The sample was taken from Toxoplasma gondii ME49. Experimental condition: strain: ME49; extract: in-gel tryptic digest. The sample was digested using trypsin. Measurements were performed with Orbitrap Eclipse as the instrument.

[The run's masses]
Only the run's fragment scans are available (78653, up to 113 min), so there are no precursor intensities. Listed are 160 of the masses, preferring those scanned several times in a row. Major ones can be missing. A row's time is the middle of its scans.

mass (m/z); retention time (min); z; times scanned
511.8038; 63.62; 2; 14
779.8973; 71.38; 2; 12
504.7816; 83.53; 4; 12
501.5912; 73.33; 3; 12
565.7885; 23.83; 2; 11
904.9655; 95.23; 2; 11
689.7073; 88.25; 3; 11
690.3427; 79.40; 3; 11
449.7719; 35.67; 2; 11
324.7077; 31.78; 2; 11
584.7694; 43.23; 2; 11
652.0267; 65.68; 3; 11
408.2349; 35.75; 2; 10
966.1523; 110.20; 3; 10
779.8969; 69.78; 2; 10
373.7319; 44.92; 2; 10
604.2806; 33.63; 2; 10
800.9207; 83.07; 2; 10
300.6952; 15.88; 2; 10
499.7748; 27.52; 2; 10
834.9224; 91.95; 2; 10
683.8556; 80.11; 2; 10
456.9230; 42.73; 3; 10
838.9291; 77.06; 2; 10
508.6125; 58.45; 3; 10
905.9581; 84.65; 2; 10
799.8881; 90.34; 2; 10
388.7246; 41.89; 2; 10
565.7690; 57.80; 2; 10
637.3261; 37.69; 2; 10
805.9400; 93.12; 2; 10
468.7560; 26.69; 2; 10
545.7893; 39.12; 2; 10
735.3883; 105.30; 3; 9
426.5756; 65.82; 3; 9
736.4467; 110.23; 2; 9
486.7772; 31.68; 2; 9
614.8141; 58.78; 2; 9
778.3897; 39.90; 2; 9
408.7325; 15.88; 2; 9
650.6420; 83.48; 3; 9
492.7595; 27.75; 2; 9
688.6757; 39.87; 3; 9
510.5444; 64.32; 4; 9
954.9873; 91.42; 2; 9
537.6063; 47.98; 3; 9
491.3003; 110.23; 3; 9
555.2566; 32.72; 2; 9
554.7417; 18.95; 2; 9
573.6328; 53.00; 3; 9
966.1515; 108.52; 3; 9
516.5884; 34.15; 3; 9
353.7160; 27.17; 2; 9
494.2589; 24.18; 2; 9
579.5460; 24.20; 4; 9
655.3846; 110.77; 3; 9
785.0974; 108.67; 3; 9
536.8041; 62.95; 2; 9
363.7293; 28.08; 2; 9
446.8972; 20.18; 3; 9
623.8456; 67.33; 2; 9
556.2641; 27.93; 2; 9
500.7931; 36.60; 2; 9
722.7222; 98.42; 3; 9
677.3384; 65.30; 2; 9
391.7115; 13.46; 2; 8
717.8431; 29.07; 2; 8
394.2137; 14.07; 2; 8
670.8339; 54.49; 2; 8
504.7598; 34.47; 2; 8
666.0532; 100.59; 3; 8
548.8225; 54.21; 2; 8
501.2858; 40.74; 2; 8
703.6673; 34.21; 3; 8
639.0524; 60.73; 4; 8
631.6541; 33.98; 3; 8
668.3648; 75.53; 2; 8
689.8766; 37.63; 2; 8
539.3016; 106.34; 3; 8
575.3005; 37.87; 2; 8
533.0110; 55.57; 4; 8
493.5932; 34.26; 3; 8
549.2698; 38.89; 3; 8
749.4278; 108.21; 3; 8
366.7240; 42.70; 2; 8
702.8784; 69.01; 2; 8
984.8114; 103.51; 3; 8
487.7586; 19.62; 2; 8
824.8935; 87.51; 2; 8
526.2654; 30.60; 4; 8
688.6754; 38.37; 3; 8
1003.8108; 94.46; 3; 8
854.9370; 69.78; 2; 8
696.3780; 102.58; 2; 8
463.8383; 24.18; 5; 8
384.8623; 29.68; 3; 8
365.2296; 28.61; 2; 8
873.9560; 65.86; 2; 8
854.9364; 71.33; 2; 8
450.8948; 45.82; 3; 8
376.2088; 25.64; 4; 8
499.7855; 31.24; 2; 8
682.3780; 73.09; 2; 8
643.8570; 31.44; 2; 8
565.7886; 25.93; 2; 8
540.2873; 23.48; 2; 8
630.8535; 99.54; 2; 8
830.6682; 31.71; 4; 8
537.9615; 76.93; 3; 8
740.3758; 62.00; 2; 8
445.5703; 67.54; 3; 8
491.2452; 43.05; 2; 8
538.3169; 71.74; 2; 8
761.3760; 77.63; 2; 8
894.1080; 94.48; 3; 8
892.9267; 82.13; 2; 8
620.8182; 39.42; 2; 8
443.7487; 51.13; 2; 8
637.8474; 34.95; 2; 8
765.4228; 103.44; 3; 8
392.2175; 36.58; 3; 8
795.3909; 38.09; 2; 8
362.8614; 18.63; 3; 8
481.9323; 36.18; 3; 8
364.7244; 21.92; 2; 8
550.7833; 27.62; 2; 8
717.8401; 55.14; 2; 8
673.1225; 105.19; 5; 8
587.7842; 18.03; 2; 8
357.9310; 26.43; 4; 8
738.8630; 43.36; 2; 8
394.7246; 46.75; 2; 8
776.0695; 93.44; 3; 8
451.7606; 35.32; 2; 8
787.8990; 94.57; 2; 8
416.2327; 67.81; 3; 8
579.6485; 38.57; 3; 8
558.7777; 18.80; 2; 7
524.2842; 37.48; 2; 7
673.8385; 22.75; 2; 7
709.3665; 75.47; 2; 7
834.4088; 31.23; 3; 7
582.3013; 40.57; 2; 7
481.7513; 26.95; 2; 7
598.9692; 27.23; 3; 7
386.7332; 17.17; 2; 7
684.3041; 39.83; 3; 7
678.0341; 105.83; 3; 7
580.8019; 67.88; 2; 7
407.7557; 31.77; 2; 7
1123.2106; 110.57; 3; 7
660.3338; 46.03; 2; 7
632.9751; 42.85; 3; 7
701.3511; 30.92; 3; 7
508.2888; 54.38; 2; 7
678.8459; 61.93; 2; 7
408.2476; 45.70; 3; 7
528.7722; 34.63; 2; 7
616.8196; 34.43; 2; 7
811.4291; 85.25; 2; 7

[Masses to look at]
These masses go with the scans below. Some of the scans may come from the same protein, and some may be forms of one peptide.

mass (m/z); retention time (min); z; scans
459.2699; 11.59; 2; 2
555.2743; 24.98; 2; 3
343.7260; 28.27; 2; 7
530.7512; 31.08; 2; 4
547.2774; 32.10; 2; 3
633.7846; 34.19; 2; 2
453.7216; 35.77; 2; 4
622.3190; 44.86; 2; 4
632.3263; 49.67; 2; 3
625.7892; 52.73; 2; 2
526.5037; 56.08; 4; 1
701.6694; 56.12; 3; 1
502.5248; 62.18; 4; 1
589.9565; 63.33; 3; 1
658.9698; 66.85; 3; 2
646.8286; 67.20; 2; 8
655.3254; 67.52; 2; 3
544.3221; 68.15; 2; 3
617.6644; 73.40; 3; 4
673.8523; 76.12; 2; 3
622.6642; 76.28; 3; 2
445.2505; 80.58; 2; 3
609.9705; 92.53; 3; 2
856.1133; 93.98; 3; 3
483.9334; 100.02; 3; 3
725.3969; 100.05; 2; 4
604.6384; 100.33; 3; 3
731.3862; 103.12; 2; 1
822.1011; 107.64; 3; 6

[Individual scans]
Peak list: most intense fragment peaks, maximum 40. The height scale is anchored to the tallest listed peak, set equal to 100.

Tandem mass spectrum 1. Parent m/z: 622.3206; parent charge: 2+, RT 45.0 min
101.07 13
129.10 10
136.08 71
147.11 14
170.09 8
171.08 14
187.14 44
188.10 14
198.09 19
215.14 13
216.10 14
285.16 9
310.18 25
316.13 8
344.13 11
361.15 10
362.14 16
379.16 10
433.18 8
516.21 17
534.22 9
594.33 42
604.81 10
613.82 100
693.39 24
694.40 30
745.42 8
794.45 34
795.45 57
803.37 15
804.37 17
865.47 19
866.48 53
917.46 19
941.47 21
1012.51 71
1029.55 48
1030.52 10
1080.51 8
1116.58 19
Interpreted peaks: y1 +K (147.11); y2 +Y (310.18); y5 +GNL (594.33); y6 +V (693.39); y7 +T (794.45); y8 +A (865.47); b2 +QS (216.10); b3 +Y (379.16); y1-H2O (129.10); b2-H2O (198.09); b3-H2O (361.15); b3-NH3 (362.14); b5-NH3 (534.22); b8-H2O (803.37); b10-NH3 (1080.51); a1 (101.07); a2 (188.10); internal-GNL (285.16); Y immonium (136.08)
Plausible peptides:
1. QSYATVGNLYK, 99%
From: poly(ADP-ribose) glycohydrolase (TGME49_280380, A0A125YTH0)

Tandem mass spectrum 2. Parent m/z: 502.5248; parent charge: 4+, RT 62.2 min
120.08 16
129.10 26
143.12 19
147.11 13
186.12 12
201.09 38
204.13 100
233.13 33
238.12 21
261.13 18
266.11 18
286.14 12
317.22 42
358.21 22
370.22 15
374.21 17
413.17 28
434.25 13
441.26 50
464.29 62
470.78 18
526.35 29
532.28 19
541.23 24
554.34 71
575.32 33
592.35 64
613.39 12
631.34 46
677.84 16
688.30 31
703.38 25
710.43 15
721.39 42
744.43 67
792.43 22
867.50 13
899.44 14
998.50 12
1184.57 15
Interpreted peaks: y1 +K (147.11); y3 +PN (358.21); y7 (899.44); y8 +V (998.50); y10 +DA (1184.57); y12(2+) +GI (677.84); b3 +RNV (370.22); b4 +A (441.26); b5 +I (554.34); b7 +VG (710.43); y1-H2O (129.10); a5 (526.35); internal-GID (286.14); F immonium (120.08)
Plausible peptides:
1. RNVAIVGIDAVQFHEPNK, 99%
From: poly(ADP-ribose) glycohydrolase (TGME49_280380, A0A125YTH0)

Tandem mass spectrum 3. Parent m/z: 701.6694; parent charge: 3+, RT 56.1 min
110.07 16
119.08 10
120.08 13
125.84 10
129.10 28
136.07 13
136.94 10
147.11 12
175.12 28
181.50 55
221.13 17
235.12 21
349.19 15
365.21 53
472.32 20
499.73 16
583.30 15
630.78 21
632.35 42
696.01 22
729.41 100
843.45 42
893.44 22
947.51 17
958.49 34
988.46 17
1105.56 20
Interpreted peaks: y1 +R (175.12); y4 +AIL (472.32); y5 +C(+57.02) (632.35); y6 +P (729.41); y6(2+) (365.21); y7 +N (843.45); y9 +FD (1105.56); b3 +KGY (349.19); b5 +PH (583.30); b9(2+) (499.73); b11(2+) +FD (630.78); internal-PH (235.12); H immonium (110.07); F immonium (120.08); Y immonium (136.07)
Plausible peptides:
1. KGYPHTGPC(+57.02)FDNPC(+57.02)AILR, 99%
From: poly(ADP-ribose) glycohydrolase (TGME49_280380, A0A125YTH0)

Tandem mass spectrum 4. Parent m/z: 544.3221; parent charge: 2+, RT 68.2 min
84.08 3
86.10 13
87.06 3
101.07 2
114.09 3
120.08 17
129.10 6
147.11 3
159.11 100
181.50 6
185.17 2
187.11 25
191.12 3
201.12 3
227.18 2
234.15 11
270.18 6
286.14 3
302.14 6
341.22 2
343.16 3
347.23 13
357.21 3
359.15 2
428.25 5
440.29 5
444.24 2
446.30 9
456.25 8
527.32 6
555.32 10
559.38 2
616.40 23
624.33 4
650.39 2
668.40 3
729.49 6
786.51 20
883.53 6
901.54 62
Interpreted peaks: y1 +K (147.11); y2 +S (234.15); y3 +I (347.23); y4 +V (446.30); y5 +L (559.38); y6 +G (616.40); y7 +L (729.49); y8 +G (786.51); y9 +D (901.54); b2 +SV (187.11); b3 +D (302.14); b4 +G (359.15); y1-H2O (129.10); y9-H2O (883.53); b7-H2O (624.33); a2 (159.11); internal-IS (201.12); internal-GLV (270.18); internal-DGL (286.14); internal-GLGL (341.22); internal-DGLG (343.16); K-NH3 immonium (84.08); L/I immonium (86.10)
Plausible peptides:
1. SVDGLGLVISK, 99%
From: poly(ADP-ribose) glycohydrolase (TGME49_280380, A0A125YTH0)

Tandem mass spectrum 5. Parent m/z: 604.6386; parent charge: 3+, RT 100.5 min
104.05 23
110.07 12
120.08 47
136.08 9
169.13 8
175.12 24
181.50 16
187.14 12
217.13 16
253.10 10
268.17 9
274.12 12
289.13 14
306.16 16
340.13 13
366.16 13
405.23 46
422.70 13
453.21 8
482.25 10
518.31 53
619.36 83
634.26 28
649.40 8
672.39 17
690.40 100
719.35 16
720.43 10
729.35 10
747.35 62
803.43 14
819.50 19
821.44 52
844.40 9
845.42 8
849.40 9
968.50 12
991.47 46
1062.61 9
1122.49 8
Interpreted peaks: y1 +R (175.12); y2 +M (306.16); y3 +V (405.23); y4 +L (518.31); y5 +T (619.36); y6 +A (690.40); y7 +M (821.44); y8 +F (968.50); b5 (634.26); b6 +L (747.35); b7 +P (844.40); b7(2+) (422.70); b8 +F (991.47); b9 +M (1122.49); y2-NH3 (289.13); y6-H2O (672.39); y7-H2O (803.43); b6-H2O (729.35); a6 (719.35); internal-HD (253.10); internal-SHD (340.13); internal-SHDL (453.21); M immonium (104.05); H immonium (110.07); F immonium (120.08)
Plausible peptides:
1. FFSHDLPFMATLVMR, 99%
From: poly(ADP-ribose) glycohydrolase (TGME49_280380, A0A125YTH0)

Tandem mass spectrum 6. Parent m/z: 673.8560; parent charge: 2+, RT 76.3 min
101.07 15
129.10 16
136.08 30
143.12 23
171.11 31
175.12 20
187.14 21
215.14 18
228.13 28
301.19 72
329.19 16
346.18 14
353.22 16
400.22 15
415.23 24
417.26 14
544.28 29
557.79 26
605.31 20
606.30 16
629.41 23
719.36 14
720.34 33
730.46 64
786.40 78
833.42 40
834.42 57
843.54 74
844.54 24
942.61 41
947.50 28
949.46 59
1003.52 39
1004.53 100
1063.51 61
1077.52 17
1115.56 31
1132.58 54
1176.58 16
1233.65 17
Interpreted peaks: y3 +PGK (301.19); y4 +N (415.23); y5 +E (544.28); y7 +LE (786.40); y8 +Y (949.46); y9 +N (1063.51); y10 +L (1176.58); b2 +GL (171.11); y1-H2O (129.10); a2 (143.12); Y immonium (136.08)
Plausible peptides:
1. GLLNYLEENPGK, 90%
From: poly(ADP-ribose) glycohydrolase (TGME49_280380, A0A125YTH0)

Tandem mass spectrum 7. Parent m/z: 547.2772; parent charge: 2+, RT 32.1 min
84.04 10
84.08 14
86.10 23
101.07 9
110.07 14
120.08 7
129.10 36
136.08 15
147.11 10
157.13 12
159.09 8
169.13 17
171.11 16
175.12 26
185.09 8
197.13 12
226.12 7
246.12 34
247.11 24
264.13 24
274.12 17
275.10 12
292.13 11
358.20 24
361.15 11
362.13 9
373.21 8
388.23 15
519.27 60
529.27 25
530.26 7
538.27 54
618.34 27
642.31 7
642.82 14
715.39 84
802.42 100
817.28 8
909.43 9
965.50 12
Interpreted peaks: y1 +R (175.12); y3 +VN (388.23); y4 +M (519.27); y5 +V (618.34); y6 +P (715.39); y6(2+) (358.20); y7 +S (802.42); y8 +Y (965.50); b2 +QY (292.13); b2-H2O (274.12); b2-NH3 (275.10); b3-H2O (361.15); b3-NH3 (362.13); a1 (101.07); a2 (264.13); precursor-H2O(2+) (538.27); internal-PV-CO (169.13); internal-SP (185.09); internal-PV (197.13); Q-NH3 immonium (84.04); Y immonium (136.08)
Plausible peptides:
1. QYSPVMVNR, 99%
From: poly(ADP-ribose) glycohydrolase (TGME49_280380, A0A125YTH0)

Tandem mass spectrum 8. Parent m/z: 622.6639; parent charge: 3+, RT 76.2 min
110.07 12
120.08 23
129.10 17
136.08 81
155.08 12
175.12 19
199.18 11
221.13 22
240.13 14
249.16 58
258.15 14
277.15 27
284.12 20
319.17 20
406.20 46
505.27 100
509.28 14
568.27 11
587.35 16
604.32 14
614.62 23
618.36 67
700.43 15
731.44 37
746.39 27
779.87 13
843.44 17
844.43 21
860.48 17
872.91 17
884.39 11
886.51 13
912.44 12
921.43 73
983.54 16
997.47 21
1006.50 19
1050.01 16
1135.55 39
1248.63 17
Interpreted peaks: y1 +R (175.12); y3 +GS (319.17); y4 +S (406.20); y5 +V (505.27); y6 +I (618.36); y7 +L (731.44); y8 +E (860.48); b8 (746.39); b9 +P (843.44); b10 +Y (1006.50); b11 +E (1135.55); b11(2+) (568.27); b12 +L (1248.63); F immonium (120.08); Y immonium (136.08)
Plausible peptides:
1. AAVGFKGDPYELIVSGSR, 99%
From: poly(ADP-ribose) glycohydrolase (TGME49_280380, A0A125YTH0)

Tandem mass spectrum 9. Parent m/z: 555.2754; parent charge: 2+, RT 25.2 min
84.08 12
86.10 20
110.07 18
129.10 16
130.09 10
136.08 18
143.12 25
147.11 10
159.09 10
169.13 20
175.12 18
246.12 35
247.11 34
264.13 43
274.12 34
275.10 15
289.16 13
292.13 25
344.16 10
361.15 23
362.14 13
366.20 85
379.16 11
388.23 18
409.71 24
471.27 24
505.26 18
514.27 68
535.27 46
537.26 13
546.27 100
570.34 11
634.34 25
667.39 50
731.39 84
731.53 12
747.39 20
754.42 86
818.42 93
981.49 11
Against scan 7, the neutral mass is about 16.00 Da heavier. Shared peaks include that scan's b2, y1 and y3. Moved by the same mass, divided by the ion's charge: scan 7's y4 to 535.27, y5 to 634.34, y6 to 731.39, y6(2+) to 366.20, y7 to 818.42.
Interpreted peaks: y1 +R (175.12); y2 +N (289.16); y3 +V (388.23); y4 +M(+15.99) (535.27); y5 +V (634.34); y6 +P (731.39); y6(2+) (366.20); y7 +S (818.42); y7(2+) (409.71); y8 +Y (981.49); b2 +QY (292.13); b3 +S (379.16); y4-CH4SO (471.27); y5-CH4SO (570.34); y6-CH4SO (667.39); y7-CH4SO (754.42); b2-H2O (274.12); b2-NH3 (275.10); b3-H2O (361.15); b3-NH3 (362.14); a2 (264.13); precursor-H2O(2+) (546.27); internal-PVM(+15.99) (344.16); Y immonium (136.08)
Plausible peptides:
1. QYSPVM(+15.99)VNR, 99%
From: poly(ADP-ribose) glycohydrolase (TGME49_280380, A0A125YTH0)

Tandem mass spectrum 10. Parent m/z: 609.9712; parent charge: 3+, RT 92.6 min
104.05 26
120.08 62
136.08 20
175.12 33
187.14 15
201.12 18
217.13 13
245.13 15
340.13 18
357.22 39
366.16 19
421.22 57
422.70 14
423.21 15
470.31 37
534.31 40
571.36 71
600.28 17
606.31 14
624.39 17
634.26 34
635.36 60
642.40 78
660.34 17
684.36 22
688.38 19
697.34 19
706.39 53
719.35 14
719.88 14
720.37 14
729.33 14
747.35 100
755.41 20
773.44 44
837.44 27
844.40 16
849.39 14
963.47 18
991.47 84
Against scan 5, the neutral mass is about 16.00 Da heavier. The peaks in common include scan 5's b5, b6, b7, b7(2+), b8 and y1. Shifted by that mass: that scan's y3 to 421.22, y4 to 534.31, y5 to 635.36, y6 to 706.39, y7 to 837.44.
Interpreted peaks: y1 +R (175.12); y3 +VM(+15.99) (421.22); y4 +L (534.31); y5 +T (635.36); y6 +A (706.39); y7 +M (837.44); b5 (634.26); b6 +L (747.35); b7 +P (844.40); b7(2+) (422.70); b8 +F (991.47); y3-CH4SO (357.22); y4-CH4SO (470.31); y5-CH4SO (571.36); y6-CH4SO (642.40); y6-H2O (688.38); y7-CH4SO (773.44); b6-H2O (729.33); a6 (719.35); a8 (963.47); internal-PF-CO (217.13); internal-PF (245.13); internal-SHD (340.13); M immonium (104.05); F immonium (120.08); b7(2+) 13C (423.21)
Plausible peptides:
1. FFSHDLPFMATLVM(+15.99)R, 99%
From: poly(ADP-ribose) glycohydrolase (TGME49_280380, A0A125YTH0)

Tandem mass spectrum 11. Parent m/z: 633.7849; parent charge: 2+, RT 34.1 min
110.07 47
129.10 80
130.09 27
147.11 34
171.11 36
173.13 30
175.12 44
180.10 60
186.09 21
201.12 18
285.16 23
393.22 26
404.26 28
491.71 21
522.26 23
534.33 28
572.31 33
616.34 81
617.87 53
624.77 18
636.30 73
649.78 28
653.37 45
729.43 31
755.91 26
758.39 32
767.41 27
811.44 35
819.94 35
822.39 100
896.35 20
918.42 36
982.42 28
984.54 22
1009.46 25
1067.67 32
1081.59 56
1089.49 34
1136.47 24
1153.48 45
Interpreted peaks: y1 +K (147.11); y3 +M(+15.99)V (393.22); y4 +E (522.26); y5 +N (636.30); y6 +W (822.39); y7 +C(+57.02) (982.42); y7(2+) (491.71); y9 +GN (1153.48); b2 +LG (171.11); b3 +N (285.16); y1-H2O (129.10); y1-NH3 (130.09); y5-CH4SO (572.31); y6-CH4SO (758.39); y7-CH4SO (918.42); y9-CH4SO (1089.49); precursor-H2O(2+) (624.77)
Plausible peptides:
1. LGNC(+57.02)WNEM(+15.99)VK, 99%
From: poly(ADP-ribose) glycohydrolase (TGME49_280380, A0A125YTH0)

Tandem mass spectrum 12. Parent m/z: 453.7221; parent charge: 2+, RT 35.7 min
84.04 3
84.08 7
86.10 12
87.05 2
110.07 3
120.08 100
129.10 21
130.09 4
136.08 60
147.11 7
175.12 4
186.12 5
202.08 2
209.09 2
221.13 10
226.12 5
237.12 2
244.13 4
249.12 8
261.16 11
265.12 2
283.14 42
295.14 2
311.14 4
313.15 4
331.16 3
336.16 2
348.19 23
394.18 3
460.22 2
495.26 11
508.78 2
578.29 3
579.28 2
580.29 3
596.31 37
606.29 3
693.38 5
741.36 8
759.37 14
Interpreted peaks: y1 +K (147.11); y2 +N (261.16); y3 +S (348.19); y4 +F (495.26); y5 +T (596.31); y6 +Y (759.37); b2 +FY (311.14); y1-H2O (129.10); y1-NH3 (130.09); y2-NH3 (244.13); y3-NH3 (331.16); y5-H2O (578.29); y5-NH3 (579.28); y6-H2O (741.36); b3-H2O (394.18); a2 (283.14); internal-SN (202.08); internal-TF-CO (221.13); internal-YT-CO (237.12); internal-TF (249.12); internal-YT (265.12); internal-TFS (336.16); K-NH3 immonium (84.08); N immonium (87.05); F immonium (120.08); Y immonium (136.08)
Plausible peptides:
1. FYTFSNK, 99%
From: poly(ADP-ribose) glycohydrolase (TGME49_280380, A0A125YTH0)

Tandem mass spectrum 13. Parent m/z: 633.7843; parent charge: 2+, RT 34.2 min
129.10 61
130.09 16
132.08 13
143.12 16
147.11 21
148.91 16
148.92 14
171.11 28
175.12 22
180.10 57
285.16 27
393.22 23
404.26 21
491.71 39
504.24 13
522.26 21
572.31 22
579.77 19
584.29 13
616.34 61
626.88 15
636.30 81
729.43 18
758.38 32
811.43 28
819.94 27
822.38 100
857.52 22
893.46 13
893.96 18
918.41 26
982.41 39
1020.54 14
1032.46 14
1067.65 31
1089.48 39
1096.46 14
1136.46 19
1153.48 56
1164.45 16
Same precursor as scan 11 and at about the same time. Recurring here: that scan's y1, y3, y4, y5, y6, y7, y7(2+) and y9.
Interpreted peaks: y1 +K (147.11); y3 +M(+15.99)V (393.22); y4 +E (522.26); y5 +N (636.30); y6 +W (822.38); y7 +C(+57.02) (982.41); y7(2+) (491.71); y8 +N (1096.46); y9 +G (1153.48); b2 +LG (171.11); b3 +N (285.16); y1-H2O (129.10); y1-NH3 (130.09); y5-CH4SO (572.31); y6-CH4SO (758.38); y7-CH4SO (918.41); y8-CH4SO (1032.46); y9-CH4SO (1089.48); y9-NH3 (1136.46); a2 (143.12)
Plausible peptides:
1. LGNC(+57.02)WNEM(+15.99)VK, 99%
From: poly(ADP-ribose) glycohydrolase (TGME49_280380, A0A125YTH0)

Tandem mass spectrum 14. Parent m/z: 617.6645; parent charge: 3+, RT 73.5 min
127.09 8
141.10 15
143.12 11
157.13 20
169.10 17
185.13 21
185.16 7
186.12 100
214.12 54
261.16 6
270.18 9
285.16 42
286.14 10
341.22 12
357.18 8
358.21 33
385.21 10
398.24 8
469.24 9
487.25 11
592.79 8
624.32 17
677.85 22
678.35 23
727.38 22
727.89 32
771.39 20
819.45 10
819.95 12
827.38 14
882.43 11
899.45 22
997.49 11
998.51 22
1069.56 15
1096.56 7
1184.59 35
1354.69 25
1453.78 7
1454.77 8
Relative to scan 2, this peptide measures about 156.10 Da lighter. Shared peaks include that scan's y3, y7, y8, y10 and y12(2+). Shifted by that mass: scan 2's b3 to 214.12 (b2 here), b4 to 285.16 (b3 here), b5 to 398.24 (b4 here).
Interpreted peaks: y2 +NK (261.16); y3 +P (358.21); y4 +E (487.25); y5 +H (624.32); y6 +F (771.39); y7 +Q (899.45); y8 +V (998.51); y9 +A (1069.56); y10 +D (1184.59); y10(2+) (592.79); y12 +GI (1354.69); y12(2+) (677.85); y13 +V (1453.78); y13(2+) (727.38); y15(2+) +AI (819.45); b2 +NV (214.12); b3 +A (285.16); b4 +I (398.24); y4-H2O (469.24); y7-NH3 (882.43); a2 (186.12); internal-AI-CO (157.13); internal-AI (185.13); internal-IVG (270.18); internal-GID (286.14); internal-AIVG (341.22); internal-GIDA (357.18); internal-VGID (385.21); y12(2+) 13C (678.35); y13(2+) 13C (727.89); y15(2+) 13C (819.95)
Plausible peptides:
1. NVAIVGIDAVQFHEPNK, 99%
From: poly(ADP-ribose) glycohydrolase (TGME49_280380, A0A125YTH0)

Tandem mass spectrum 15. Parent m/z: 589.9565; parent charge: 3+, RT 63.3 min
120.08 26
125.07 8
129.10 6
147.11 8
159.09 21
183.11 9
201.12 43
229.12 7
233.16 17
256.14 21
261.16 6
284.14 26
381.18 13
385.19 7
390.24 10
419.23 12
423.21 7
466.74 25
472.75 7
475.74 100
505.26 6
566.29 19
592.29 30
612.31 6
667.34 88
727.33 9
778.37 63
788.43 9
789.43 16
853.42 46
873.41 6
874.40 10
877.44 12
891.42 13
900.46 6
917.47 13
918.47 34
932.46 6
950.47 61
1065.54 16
Interpreted peaks: y1 +K (147.11); y4 +GSV (390.24); y5 +D (505.26); y6 +S (592.29); y7 +W (778.37); y8 +V (877.44); b8 (891.42); y1-H2O (129.10); y7-NH3(2+) (381.18); b7-NH3 (727.33); b8-H2O (873.41); b8-NH3 (874.40); F immonium (120.08); W immonium (159.09)
Plausible peptides:
1. QSDKVADFVWSDGSVK, 90%
From: poly(ADP-ribose) glycohydrolase (TGME49_280380, A0A125YTH0)

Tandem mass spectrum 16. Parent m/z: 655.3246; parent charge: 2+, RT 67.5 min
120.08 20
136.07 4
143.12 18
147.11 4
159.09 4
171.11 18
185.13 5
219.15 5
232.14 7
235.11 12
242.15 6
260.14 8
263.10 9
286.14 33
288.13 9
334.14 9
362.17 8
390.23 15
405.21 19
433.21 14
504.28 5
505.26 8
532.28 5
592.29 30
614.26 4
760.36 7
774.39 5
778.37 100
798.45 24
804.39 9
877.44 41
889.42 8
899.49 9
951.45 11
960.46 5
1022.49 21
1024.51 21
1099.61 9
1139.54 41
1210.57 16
Relative to scan 15, this peptide measures about 458.21 Da lighter. The peaks in common include scan 15's y1, y4, y5, y6, y7 and y8. Shifted by that mass: that scan's b8 to 433.21 (b4 here).
Interpreted peaks: y1 +K (147.11); y4 +GSV (390.23); y5 +D (505.26); y6 +S (592.29); y7 +W (778.37); y8 +V (877.44); y9 +F (1024.51); y10 +D (1139.54); y11 +A (1210.57); b2 +VA (171.11); b3 +D (286.14); b4 +F (433.21); b5 +V (532.28); y6-NH3(2+) (288.13); y7-H2O (760.36); a2 (143.12); a4 (405.21); a5 (504.28); internal-DF-CO (235.11); internal-DF (263.10); internal-ADF (334.14); internal-DFV (362.17); F immonium (120.08); W immonium (159.09)
Plausible peptides:
1. VADFVWSDGSVK, 99%
From: poly(ADP-ribose) glycohydrolase (TGME49_280380, A0A125YTH0)

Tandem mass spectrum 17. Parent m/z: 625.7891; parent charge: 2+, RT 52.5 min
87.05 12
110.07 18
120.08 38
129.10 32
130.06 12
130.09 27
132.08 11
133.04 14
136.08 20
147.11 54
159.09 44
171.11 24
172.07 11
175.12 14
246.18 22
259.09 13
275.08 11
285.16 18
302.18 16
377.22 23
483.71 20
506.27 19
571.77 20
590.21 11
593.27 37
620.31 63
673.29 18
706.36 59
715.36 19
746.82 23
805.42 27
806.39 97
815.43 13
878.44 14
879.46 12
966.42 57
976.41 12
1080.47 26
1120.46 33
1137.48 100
Relative to scan 13, the neutral mass is about 15.99 Da lighter. The peaks in common include that scan's b2, b3 and y1. Moved by the same mass: that scan's y3 to 377.22, y4 to 506.27, y5 to 620.31, y6 to 806.39, y7 to 966.42.
Interpreted peaks: y1 +K (147.11); y2 +V (246.18); y3 +M (377.22); y4 +E (506.27); y5 +N (620.31); y6 +W (806.39); y7 +C(+57.02) (966.42); y7(2+) (483.71); y8 +N (1080.47); y9 +G (1137.48); b2 +LG (171.11); b3 +N (285.16); y1-H2O (129.10); y1-NH3 (130.09); y9-NH3 (1120.46); internal-GN (172.07); internal-NC(+57.02) (275.08); internal-C(+57.02)WNE (590.21); N immonium (87.05); C(cam) immonium (133.04); W immonium (159.09)
Plausible peptides:
1. LGNC(+57.02)WNEMVK, 99%
From: poly(ADP-ribose) glycohydrolase (TGME49_280380, A0A125YTH0)

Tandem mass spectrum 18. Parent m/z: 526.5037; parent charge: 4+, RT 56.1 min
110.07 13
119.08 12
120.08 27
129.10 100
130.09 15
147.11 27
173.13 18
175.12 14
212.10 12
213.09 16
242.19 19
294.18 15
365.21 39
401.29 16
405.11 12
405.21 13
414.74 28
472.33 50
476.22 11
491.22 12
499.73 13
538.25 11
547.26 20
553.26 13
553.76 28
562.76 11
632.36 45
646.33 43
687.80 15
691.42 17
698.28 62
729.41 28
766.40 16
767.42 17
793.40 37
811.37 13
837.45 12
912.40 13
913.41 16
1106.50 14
The same neutral mass as scan 3, in a different charge state and at about the same time. Shared peaks include scan 3's b9(2+), y1, y4, y5, y6 and y6(2+).
Interpreted peaks: y1 +R (175.12); y3 +IL (401.29); y4 +A (472.33); y5 +C(+57.02) (632.36); y6 +P (729.41); y6(2+) (365.21); y14(3+) (553.26); b9(2+) (499.73); b12(2+) +FDN (687.80); b13(3+) +P (491.22); H immonium (110.07); F immonium (120.08)
Plausible peptides:
1. KGYPHTGPC(+57.02)FDNPC(+57.02)AILR, 90%
From: poly(ADP-ribose) glycohydrolase (TGME49_280380, A0A125YTH0)

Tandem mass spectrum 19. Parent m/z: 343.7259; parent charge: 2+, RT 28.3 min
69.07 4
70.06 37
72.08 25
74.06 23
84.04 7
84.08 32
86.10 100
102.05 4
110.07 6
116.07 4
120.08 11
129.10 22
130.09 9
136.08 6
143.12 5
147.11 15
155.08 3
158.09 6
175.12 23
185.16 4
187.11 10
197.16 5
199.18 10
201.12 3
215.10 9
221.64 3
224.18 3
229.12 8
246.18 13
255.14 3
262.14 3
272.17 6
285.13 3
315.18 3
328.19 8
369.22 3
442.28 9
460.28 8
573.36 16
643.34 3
Interpreted peaks: no assignments
Plausible peptides: none found

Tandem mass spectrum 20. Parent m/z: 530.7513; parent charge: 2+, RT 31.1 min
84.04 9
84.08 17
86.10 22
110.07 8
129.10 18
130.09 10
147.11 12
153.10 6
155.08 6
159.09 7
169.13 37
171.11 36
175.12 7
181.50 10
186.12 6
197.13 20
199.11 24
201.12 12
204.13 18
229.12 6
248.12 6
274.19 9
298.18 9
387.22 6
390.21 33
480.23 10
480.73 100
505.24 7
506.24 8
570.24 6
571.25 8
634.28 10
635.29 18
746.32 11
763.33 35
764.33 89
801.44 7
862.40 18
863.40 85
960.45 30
Interpreted peaks: y1 +K (147.11); y2 +G (204.13); y3 +W (390.21); y4 +D (505.24); y5 +E (634.28); y6 +E (763.33); y7 +V (862.40); y8(2+) +P (480.23); b2 +TP (199.11); b3 +V (298.18); y1-H2O (129.10); y1-NH3 (130.09); y2-H2O (186.12); a2 (171.11); internal-PVEED (570.24); E-H2O immonium (84.04); K-NH3 immonium (84.08); W immonium (159.09)
Plausible peptides:
1. TPVEEDWGK, 99%
From: poly(ADP-ribose) glycohydrolase (TGME49_280380, A0A125YTH0)

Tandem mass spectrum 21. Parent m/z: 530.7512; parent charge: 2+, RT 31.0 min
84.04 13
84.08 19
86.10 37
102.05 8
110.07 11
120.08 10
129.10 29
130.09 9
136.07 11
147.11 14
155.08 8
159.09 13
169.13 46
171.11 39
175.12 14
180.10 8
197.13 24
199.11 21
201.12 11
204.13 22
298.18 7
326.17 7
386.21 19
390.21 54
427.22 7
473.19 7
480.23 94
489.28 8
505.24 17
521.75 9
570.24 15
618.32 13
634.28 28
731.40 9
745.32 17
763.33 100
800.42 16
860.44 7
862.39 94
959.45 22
The same precursor as scan 20 and at about the same time. Shared peaks include that scan's y1, y2, y3, y4, y5, y6, y7 and y8(2+).
Interpreted peaks: y1 +K (147.11); y2 +G (204.13); y3 +W (390.21); y4 +D (505.24); y5 +E (634.28); y6 +E (763.33); y7 +V (862.39); y8 +P (959.45); y8(2+) (480.23); b2 +TP (199.11); b3 +V (298.18); b4 +E (427.22); y1-H2O (129.10); y1-NH3 (130.09); y6-H2O (745.32); a2 (171.11); internal-PV-CO (169.13); internal-PV (197.13); internal-VEED (473.19); internal-PVEED (570.24); E-H2O immonium (84.04); K-NH3 immonium (84.08); E immonium (102.05); W immonium (159.09)
Plausible peptides:
1. TPVEEDWGK, 99%
From: poly(ADP-ribose) glycohydrolase (TGME49_280380, A0A125YTH0)

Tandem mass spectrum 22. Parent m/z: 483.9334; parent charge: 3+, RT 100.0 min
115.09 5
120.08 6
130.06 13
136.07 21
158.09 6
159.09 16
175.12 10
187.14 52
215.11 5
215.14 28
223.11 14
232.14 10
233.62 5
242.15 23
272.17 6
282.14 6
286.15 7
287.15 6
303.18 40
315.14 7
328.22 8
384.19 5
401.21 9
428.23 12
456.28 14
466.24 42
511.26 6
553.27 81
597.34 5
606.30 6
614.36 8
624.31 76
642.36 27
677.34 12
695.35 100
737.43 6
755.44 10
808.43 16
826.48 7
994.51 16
Interpreted peaks: y1 +R (175.12); y2 +G (232.14); y3 +A (303.18); y4 +Y (466.24); y4(2+) (233.62); y5 +S (553.27); y6 +A (624.31); y7 +A (695.35); y8 +L (808.43); y9 +W (994.51); b2 +TL (215.14); b3 +I (328.22); b4 +Q (456.28); b5 +W (642.36); b6 +L (755.44); b7 +A (826.48); y1-NH3 (158.09); y2-NH3 (215.11); y3-NH3 (286.15); y6-H2O (606.30); y7-H2O (677.34); b6-H2O (737.43); a2 (187.14); a5 (614.36); internal-IQ (242.15); internal-QW-CO (287.15); internal-QW (315.14); internal-IQW (428.23); Y immonium (136.07); W immonium (159.09)
Plausible peptides:
1. TLIQWLAASYAGR, 99%
From: poly(ADP-ribose) glycohydrolase (TGME49_280380, A0A125YTH0)

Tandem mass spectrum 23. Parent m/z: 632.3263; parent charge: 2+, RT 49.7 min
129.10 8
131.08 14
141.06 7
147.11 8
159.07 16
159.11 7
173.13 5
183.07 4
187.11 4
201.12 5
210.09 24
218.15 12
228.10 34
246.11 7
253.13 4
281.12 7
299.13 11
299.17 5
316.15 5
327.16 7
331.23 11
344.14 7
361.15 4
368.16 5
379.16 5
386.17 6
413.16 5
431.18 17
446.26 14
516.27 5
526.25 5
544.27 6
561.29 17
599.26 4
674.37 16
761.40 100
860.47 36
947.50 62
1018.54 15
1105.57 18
Interpreted peaks: y1 +K (147.11); y2 +A (218.15); y3 +I (331.23); y4 +D (446.26); y5 +D (561.29); y6 +I (674.37); y7 +S (761.40); y8 +V (860.47); y9 +S (947.50); y10 +A (1018.54); y11 +S (1105.57); b2 +GT (159.07); b3 +S (246.11); y1-H2O (129.10); y2-NH3 (201.12); b2-H2O (141.06); b3-H2O (228.10); b4-H2O (299.13); b5-H2O (386.17); a2 (131.08); internal-SV-CO (159.11); internal-SV (187.11); internal-SID (316.15); internal-IDD (344.14); internal-SIDD (431.18)
Plausible peptides:
1. GTSASVSIDDIAK, 99%
From: poly(ADP-ribose) glycohydrolase (TGME49_280380, A0A125YTH0)

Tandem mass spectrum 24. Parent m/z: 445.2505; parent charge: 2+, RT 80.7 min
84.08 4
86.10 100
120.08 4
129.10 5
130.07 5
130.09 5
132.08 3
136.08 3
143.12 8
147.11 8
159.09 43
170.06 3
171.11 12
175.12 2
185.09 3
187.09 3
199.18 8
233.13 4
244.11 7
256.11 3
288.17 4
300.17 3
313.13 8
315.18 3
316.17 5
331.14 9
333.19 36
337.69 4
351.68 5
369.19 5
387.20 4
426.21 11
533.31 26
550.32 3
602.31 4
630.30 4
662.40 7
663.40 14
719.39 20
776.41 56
Interpreted peaks: y1 +K (147.11); y2 +W (333.19); y4 +SL (533.31); y5 +W (719.39); y6 +G (776.41); b2 +LG (171.11); y1-H2O (129.10); y1-NH3 (130.09); y2-H2O (315.18); y2-NH3 (316.17); y5-NH3(2+) (351.68); b4-H2O (426.21); a2 (143.12); internal-GW (244.11); internal-LW (300.17); internal-GWS-H2O (313.13); internal-GWS (331.14); internal-WSL-H2O (369.19); internal-WSL (387.20); K-NH3 immonium (84.08); L/I immonium (86.10); W immonium (159.09)
Plausible peptides:
1. LGWSLWK, 99%
From: poly(ADP-ribose) glycohydrolase (TGME49_280380, A0A125YTH0)

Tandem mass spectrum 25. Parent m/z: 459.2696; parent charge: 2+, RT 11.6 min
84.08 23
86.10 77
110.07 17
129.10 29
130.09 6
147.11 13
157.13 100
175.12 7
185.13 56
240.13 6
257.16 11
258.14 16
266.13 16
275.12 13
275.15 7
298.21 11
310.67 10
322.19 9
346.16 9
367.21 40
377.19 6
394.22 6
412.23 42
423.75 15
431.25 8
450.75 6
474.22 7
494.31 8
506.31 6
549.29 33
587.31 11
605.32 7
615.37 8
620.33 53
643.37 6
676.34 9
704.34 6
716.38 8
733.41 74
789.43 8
Interpreted peaks: y1 +K (147.11); y3 +HQ (412.23); y4 +H (549.29); y4(2+) (275.15); y5 +A (620.33); y5(2+) (310.67); y6 +L (733.41); y6(2+) (367.21); y7(2+) +L (423.75); b2 +AL (185.13); b3 +L (298.21); b5 +AH (506.31); b6 +H (643.37); b6(2+) (322.19); y1-H2O (129.10); y1-NH3 (130.09); y2-H2O (257.16); y2-NH3 (258.14); y3-H2O (394.22); y6-NH3 (716.38); a2 (157.13); a6 (615.37); internal-HQ (266.13); internal-HH (275.12); internal-AHH (346.16); internal-AHHQ (474.22); K-NH3 immonium (84.08); L/I immonium (86.10); H immonium (110.07)
Plausible peptides:
1. ALLAHHQK, 99%
From: poly(ADP-ribose) glycohydrolase (TGME49_280380, A0A125YTH0)

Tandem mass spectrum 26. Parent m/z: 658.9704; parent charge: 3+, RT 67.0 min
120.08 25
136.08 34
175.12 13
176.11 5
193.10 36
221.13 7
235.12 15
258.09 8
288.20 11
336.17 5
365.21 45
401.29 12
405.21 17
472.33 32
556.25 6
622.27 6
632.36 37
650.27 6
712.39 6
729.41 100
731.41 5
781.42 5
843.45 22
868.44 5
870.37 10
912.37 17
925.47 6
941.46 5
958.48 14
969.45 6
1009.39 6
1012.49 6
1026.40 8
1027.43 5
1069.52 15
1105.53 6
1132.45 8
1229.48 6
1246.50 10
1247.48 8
Against scan 18, this peptide measures about 128.10 Da lighter. Recurring here: that scan's y1, y3, y4, y5, y6 and y6(2+).
Interpreted peaks: y1 +R (175.12); y2 +L (288.20); y3 +I (401.29); y4 +A (472.33); y5 +C(+57.02) (632.36); y6 +P (729.41); y6(2+) (365.21); y7 +N (843.45); y8 +D (958.48); b5 (556.25); b10 (1132.45); b11 +N (1246.50); y6-NH3 (712.39); y8-NH3 (941.46); b11-NH3 (1229.48); a2 (193.10); internal-PH (235.12); internal-PC(+57.02) (258.09); internal-PHT (336.17); internal-PHTGPC(+57.02) (650.27); F immonium (120.08); Y immonium (136.08)
Plausible peptides:
1. GYPHTGPC(+57.02)FDNPC(+57.02)AILR, 99%
From: poly(ADP-ribose) glycohydrolase (TGME49_280380, A0A125YTH0)

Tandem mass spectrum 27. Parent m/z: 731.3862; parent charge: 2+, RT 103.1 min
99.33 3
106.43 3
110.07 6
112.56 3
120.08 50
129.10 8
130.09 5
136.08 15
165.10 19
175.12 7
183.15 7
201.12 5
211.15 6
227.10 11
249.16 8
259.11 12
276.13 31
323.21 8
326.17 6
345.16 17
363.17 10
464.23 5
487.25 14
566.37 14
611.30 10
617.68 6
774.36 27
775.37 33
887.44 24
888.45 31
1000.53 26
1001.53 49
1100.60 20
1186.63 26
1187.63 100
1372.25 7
Interpreted peaks: y1 +R (175.12); y4 +ASM (464.23); y5 +F (611.30); y6 +Y (774.36); y7 +I (887.44); y8 +L (1000.53); y10 +SV (1186.63); b2 +FQ (276.13); b3 +S (363.17); b2-NH3 (259.11); b3-H2O (345.16); F immonium (120.08); Y immonium (136.08)
Plausible peptides:
1. FQSVLIYFASMR, 90%
From: poly(ADP-ribose) glycohydrolase (TGME49_280380, A0A125YTH0)

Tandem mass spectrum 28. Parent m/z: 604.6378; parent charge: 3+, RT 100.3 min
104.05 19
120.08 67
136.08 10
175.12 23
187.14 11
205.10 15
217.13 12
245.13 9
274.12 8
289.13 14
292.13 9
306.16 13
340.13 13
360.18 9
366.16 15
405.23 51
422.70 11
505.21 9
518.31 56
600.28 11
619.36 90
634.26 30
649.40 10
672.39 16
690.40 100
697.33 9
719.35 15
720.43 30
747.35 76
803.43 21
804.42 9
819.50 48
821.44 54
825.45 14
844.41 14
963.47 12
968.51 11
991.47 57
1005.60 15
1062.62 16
The same precursor as scan 5 and at about the same time. Recurring here: scan 5's y1, y2, y3, y4, y5, y6, y7 and y8.
Interpreted peaks: y1 +R (175.12); y2 +M (306.16); y3 +V (405.23); y4 +L (518.31); y5 +T (619.36); y6 +A (690.40); y7 +M (821.44); y8 +F (968.51); b5 (634.26); b6 +L (747.35); b7 +P (844.41); b7(2+) (422.70); b8 +F (991.47); y2-NH3 (289.13); y6-H2O (672.39); y7-H2O (803.43); a6 (719.35); a8 (963.47); internal-PF-CO (217.13); internal-PF (245.13); internal-SHD (340.13); M immonium (104.05); F immonium (120.08)
Plausible peptides:
1. FFSHDLPFMATLVMR, 99%
From: poly(ADP-ribose) glycohydrolase (TGME49_280380, A0A125YTH0)
Likely also present: FGSVVAFLLEK, charge 2, m/z 605.35; its peaks: b2 (205.10); b3 (292.13); y5 (649.40); y6 (720.43); y7 (819.50); y9 (1005.60); y10 (1062.62)

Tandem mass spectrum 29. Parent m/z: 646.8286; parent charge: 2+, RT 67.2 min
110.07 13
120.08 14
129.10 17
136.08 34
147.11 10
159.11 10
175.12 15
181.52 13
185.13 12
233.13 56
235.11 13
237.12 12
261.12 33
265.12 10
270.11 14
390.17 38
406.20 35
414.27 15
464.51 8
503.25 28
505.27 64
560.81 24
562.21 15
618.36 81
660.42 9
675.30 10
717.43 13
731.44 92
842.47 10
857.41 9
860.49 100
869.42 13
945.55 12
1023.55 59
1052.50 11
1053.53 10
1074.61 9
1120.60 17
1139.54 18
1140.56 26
Relative to scan 8, this peptide measures about 573.33 Da lighter. The peaks in common include scan 8's y1, y4, y5, y6, y7 and y8. Shifted by that mass: scan 8's b9 to 270.11 (b3 here), b11 to 562.21 (b5 here), b12 to 675.30 (b6 here).
Interpreted peaks: y1 +R (175.12); y4 +SGS (406.20); y5 +V (505.27); y6 +I (618.36); y7 +L (731.44); y8 +E (860.49); y9 +Y (1023.55); y10 +P (1120.60); y10(2+) (560.81); b3 +GDP (270.11); b5 +YE (562.21); b6 +L (675.30); y8-H2O (842.47); internal-PY-CO (233.13); internal-PY (261.12); internal-PYE (390.17); internal-PYEL (503.25); Y immonium (136.08)
Plausible peptides:
1. GDPYELIVSGSR, 99%
From: poly(ADP-ribose) glycohydrolase (TGME49_280380, A0A125YTH0)

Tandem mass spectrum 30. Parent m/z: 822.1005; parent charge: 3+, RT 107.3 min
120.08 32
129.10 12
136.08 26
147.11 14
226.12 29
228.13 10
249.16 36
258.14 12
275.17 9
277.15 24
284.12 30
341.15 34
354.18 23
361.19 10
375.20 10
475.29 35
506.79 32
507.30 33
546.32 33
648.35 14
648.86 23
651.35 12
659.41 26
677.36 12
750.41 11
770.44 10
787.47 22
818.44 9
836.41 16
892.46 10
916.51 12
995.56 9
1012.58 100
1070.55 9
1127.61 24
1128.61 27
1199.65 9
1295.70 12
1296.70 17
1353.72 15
Interpreted peaks: y1 +K (147.11); y2 +Q (275.17); y4 +SL (475.29); y5 +A (546.32); y6 +L (659.41); y7 +Q (787.47); y9 +PQ (1012.58); y9(2+) (506.79); y10 +D (1127.61); y12 +PA (1295.70); y12(2+) (648.35); b2 +YI (277.15); b5 +LNF (651.35); b6 +V (750.41); y1-H2O (129.10); y2-NH3 (258.14); y7-NH3 (770.44); y9-NH3 (995.56); a2 (249.16); internal-PQ (226.12); internal-LN (228.13); internal-PAD (284.12); internal-DPQ (341.15); internal-PQQ (354.18); internal-NFV (361.19); internal-LNF (375.20); F immonium (120.08); Y immonium (136.08); y9(2+) 13C (507.30); y10 13C (1128.61); y12 13C (1296.70)
Plausible peptides:
1. YILNFVASGFGPADPQQLASLQK, 99%
From: poly(ADP-ribose) glycohydrolase (TGME49_280380, A0A125YTH0)

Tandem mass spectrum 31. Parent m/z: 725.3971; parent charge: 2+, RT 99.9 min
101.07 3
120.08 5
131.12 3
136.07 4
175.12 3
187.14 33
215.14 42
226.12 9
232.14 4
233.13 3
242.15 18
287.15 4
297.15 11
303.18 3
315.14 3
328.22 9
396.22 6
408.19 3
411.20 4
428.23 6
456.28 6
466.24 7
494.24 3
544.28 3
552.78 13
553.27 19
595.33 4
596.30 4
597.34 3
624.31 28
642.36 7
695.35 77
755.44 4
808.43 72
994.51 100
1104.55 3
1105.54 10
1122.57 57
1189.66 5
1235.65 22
Same neutral mass as scan 22, in a different charge state and at about the same time. The peaks in common include scan 22's y2, y3, y4, y5, y6, y7, y8 and y9.
Interpreted peaks: y1 +R (175.12); y2 +G (232.14); y3 +A (303.18); y4 +Y (466.24); y5 +S (553.27); y6 +A (624.31); y7 +A (695.35); y8 +L (808.43); y9 +W (994.51); y10 +Q (1122.57); y11 +I (1235.65); b2 +TL (215.14); b3 +I (328.22); b4 +Q (456.28); b5 +W (642.36); b6 +L (755.44); y10-H2O (1104.55); y10-NH3 (1105.54); y10-H2O(2+) (552.78); a2 (187.14); internal-IQ (242.15); internal-QW-CO (287.15); internal-QW (315.14); internal-IQW (428.23); Q immonium (101.07); Y immonium (136.07)
Plausible peptides:
1. TLIQWLAASYAGR, 99%
From: poly(ADP-ribose) glycohydrolase (TGME49_280380, A0A125YTH0)

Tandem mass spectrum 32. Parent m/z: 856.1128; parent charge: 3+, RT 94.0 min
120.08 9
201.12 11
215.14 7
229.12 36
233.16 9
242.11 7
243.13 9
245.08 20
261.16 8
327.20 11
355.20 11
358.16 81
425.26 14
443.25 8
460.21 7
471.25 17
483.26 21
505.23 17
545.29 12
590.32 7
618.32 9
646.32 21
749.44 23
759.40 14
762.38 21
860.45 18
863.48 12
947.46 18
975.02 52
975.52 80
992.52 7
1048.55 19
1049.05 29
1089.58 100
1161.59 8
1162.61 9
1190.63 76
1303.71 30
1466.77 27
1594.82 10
Interpreted peaks: y3 +HLR (425.26); y6 +PQV (749.44); y7 +N (863.48); y8 +E (992.52); y9 +P (1089.58); y9(2+) (545.29); y10 +T (1190.63); y11 +I (1303.71); y12 +Y (1466.77); y13 +Q (1594.82); y17(2+) (975.02); y18(2+) +F (1048.55); b2 +ID (229.12); b3 +E (358.16); b4 +L (471.25); a2 (201.12); a4 (443.25); internal-IT (215.14); internal-LF-CO (233.16); internal-PSG (242.11); internal-EL (243.13); internal-DE (245.08); internal-LF (261.16); internal-PSGL (355.20); internal-PSGLQ (483.26); internal-DELF (505.23); internal-PSGLQY (646.32); F immonium (120.08); y17(2+) 13C (975.52); y18(2+) 13C (1049.05)
Plausible peptides:
1. IDELFPSGLQYITPENPQVHLR, 99%
From: poly(ADP-ribose) glycohydrolase (TGME49_280380, A0A125YTH0)

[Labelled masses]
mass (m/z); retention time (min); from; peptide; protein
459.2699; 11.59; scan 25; ALLAHHQK; poly(ADP-ribose) glycohydrolase (A0A125YTH0)
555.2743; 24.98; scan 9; QYSPVM(+15.99)VNR; poly(ADP-ribose) glycohydrolase (A0A125YTH0)
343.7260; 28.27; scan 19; unlabelled; -
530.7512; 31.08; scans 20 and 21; TPVEEDWGK; poly(ADP-ribose) glycohydrolase (A0A125YTH0)
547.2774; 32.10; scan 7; QYSPVMVNR; poly(ADP-ribose) glycohydrolase (A0A125YTH0)
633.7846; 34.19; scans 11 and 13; LGNC(+57.02)WNEM(+15.99)VK; poly(ADP-ribose) glycohydrolase (A0A125YTH0)
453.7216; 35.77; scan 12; FYTFSNK; poly(ADP-ribose) glycohydrolase (A0A125YTH0)
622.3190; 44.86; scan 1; QSYATVGNLYK; poly(ADP-ribose) glycohydrolase (A0A125YTH0)
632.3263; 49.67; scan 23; GTSASVSIDDIAK; poly(ADP-ribose) glycohydrolase (A0A125YTH0)
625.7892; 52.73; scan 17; LGNC(+57.02)WNEMVK; poly(ADP-ribose) glycohydrolase (A0A125YTH0)
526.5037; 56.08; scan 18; KGYPHTGPC(+57.02)FDNPC(+57.02)AILR; poly(ADP-ribose) glycohydrolase (A0A125YTH0)
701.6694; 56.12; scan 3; KGYPHTGPC(+57.02)FDNPC(+57.02)AILR; poly(ADP-ribose) glycohydrolase (A0A125YTH0)
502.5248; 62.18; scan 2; RNVAIVGIDAVQFHEPNK; poly(ADP-ribose) glycohydrolase (A0A125YTH0)
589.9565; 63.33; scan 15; QSDKVADFVWSDGSVK; poly(ADP-ribose) glycohydrolase (A0A125YTH0)
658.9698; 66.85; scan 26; GYPHTGPC(+57.02)FDNPC(+57.02)AILR; poly(ADP-ribose) glycohydrolase (A0A125YTH0)
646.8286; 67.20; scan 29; GDPYELIVSGSR; poly(ADP-ribose) glycohydrolase (A0A125YTH0)
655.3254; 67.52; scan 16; VADFVWSDGSVK; poly(ADP-ribose) glycohydrolase (A0A125YTH0)
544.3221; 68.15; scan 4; SVDGLGLVISK; poly(ADP-ribose) glycohydrolase (A0A125YTH0)
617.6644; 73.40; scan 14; NVAIVGIDAVQFHEPNK; poly(ADP-ribose) glycohydrolase (A0A125YTH0)
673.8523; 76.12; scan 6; GLLNYLEENPGK; poly(ADP-ribose) glycohydrolase (A0A125YTH0)
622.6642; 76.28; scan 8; AAVGFKGDPYELIVSGSR; poly(ADP-ribose) glycohydrolase (A0A125YTH0)
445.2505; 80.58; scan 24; LGWSLWK; poly(ADP-ribose) glycohydrolase (A0A125YTH0)
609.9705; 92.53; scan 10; FFSHDLPFMATLVM(+15.99)R; poly(ADP-ribose) glycohydrolase (A0A125YTH0)
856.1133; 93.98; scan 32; IDELFPSGLQYITPENPQVHLR; poly(ADP-ribose) glycohydrolase (A0A125YTH0)
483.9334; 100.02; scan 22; TLIQWLAASYAGR; poly(ADP-ribose) glycohydrolase (A0A125YTH0)
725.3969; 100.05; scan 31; TLIQWLAASYAGR; poly(ADP-ribose) glycohydrolase (A0A125YTH0)
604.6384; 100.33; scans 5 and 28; FFSHDLPFMATLVMR; poly(ADP-ribose) glycohydrolase (A0A125YTH0)
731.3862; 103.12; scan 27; FQSVLIYFASMR; poly(ADP-ribose) glycohydrolase (A0A125YTH0)
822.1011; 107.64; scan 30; YILNFVASGFGPADPQQLASLQK; poly(ADP-ribose) glycohydrolase (A0A125YTH0)

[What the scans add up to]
- Scans 1, 2, 3, 4, 5, 6, 7, 8, 9, 10, 11, 12, 13, 14, 15, 16, 17, 18, 20, 21, 22, 23, 24, 25, 26, 27, 28, 29, 30, 31 and 32: 23 peptides of poly(ADP-ribose) glycohydrolase (TGME49_280380, A0A125YTH0). These scans cover residues 33-59, 62-84, 105-153, 175-182, 205-216, 219-228, 264-292, 413-439, 444-461, 482-494, 498-515, 518-528 and 541-547 of its 553 residues.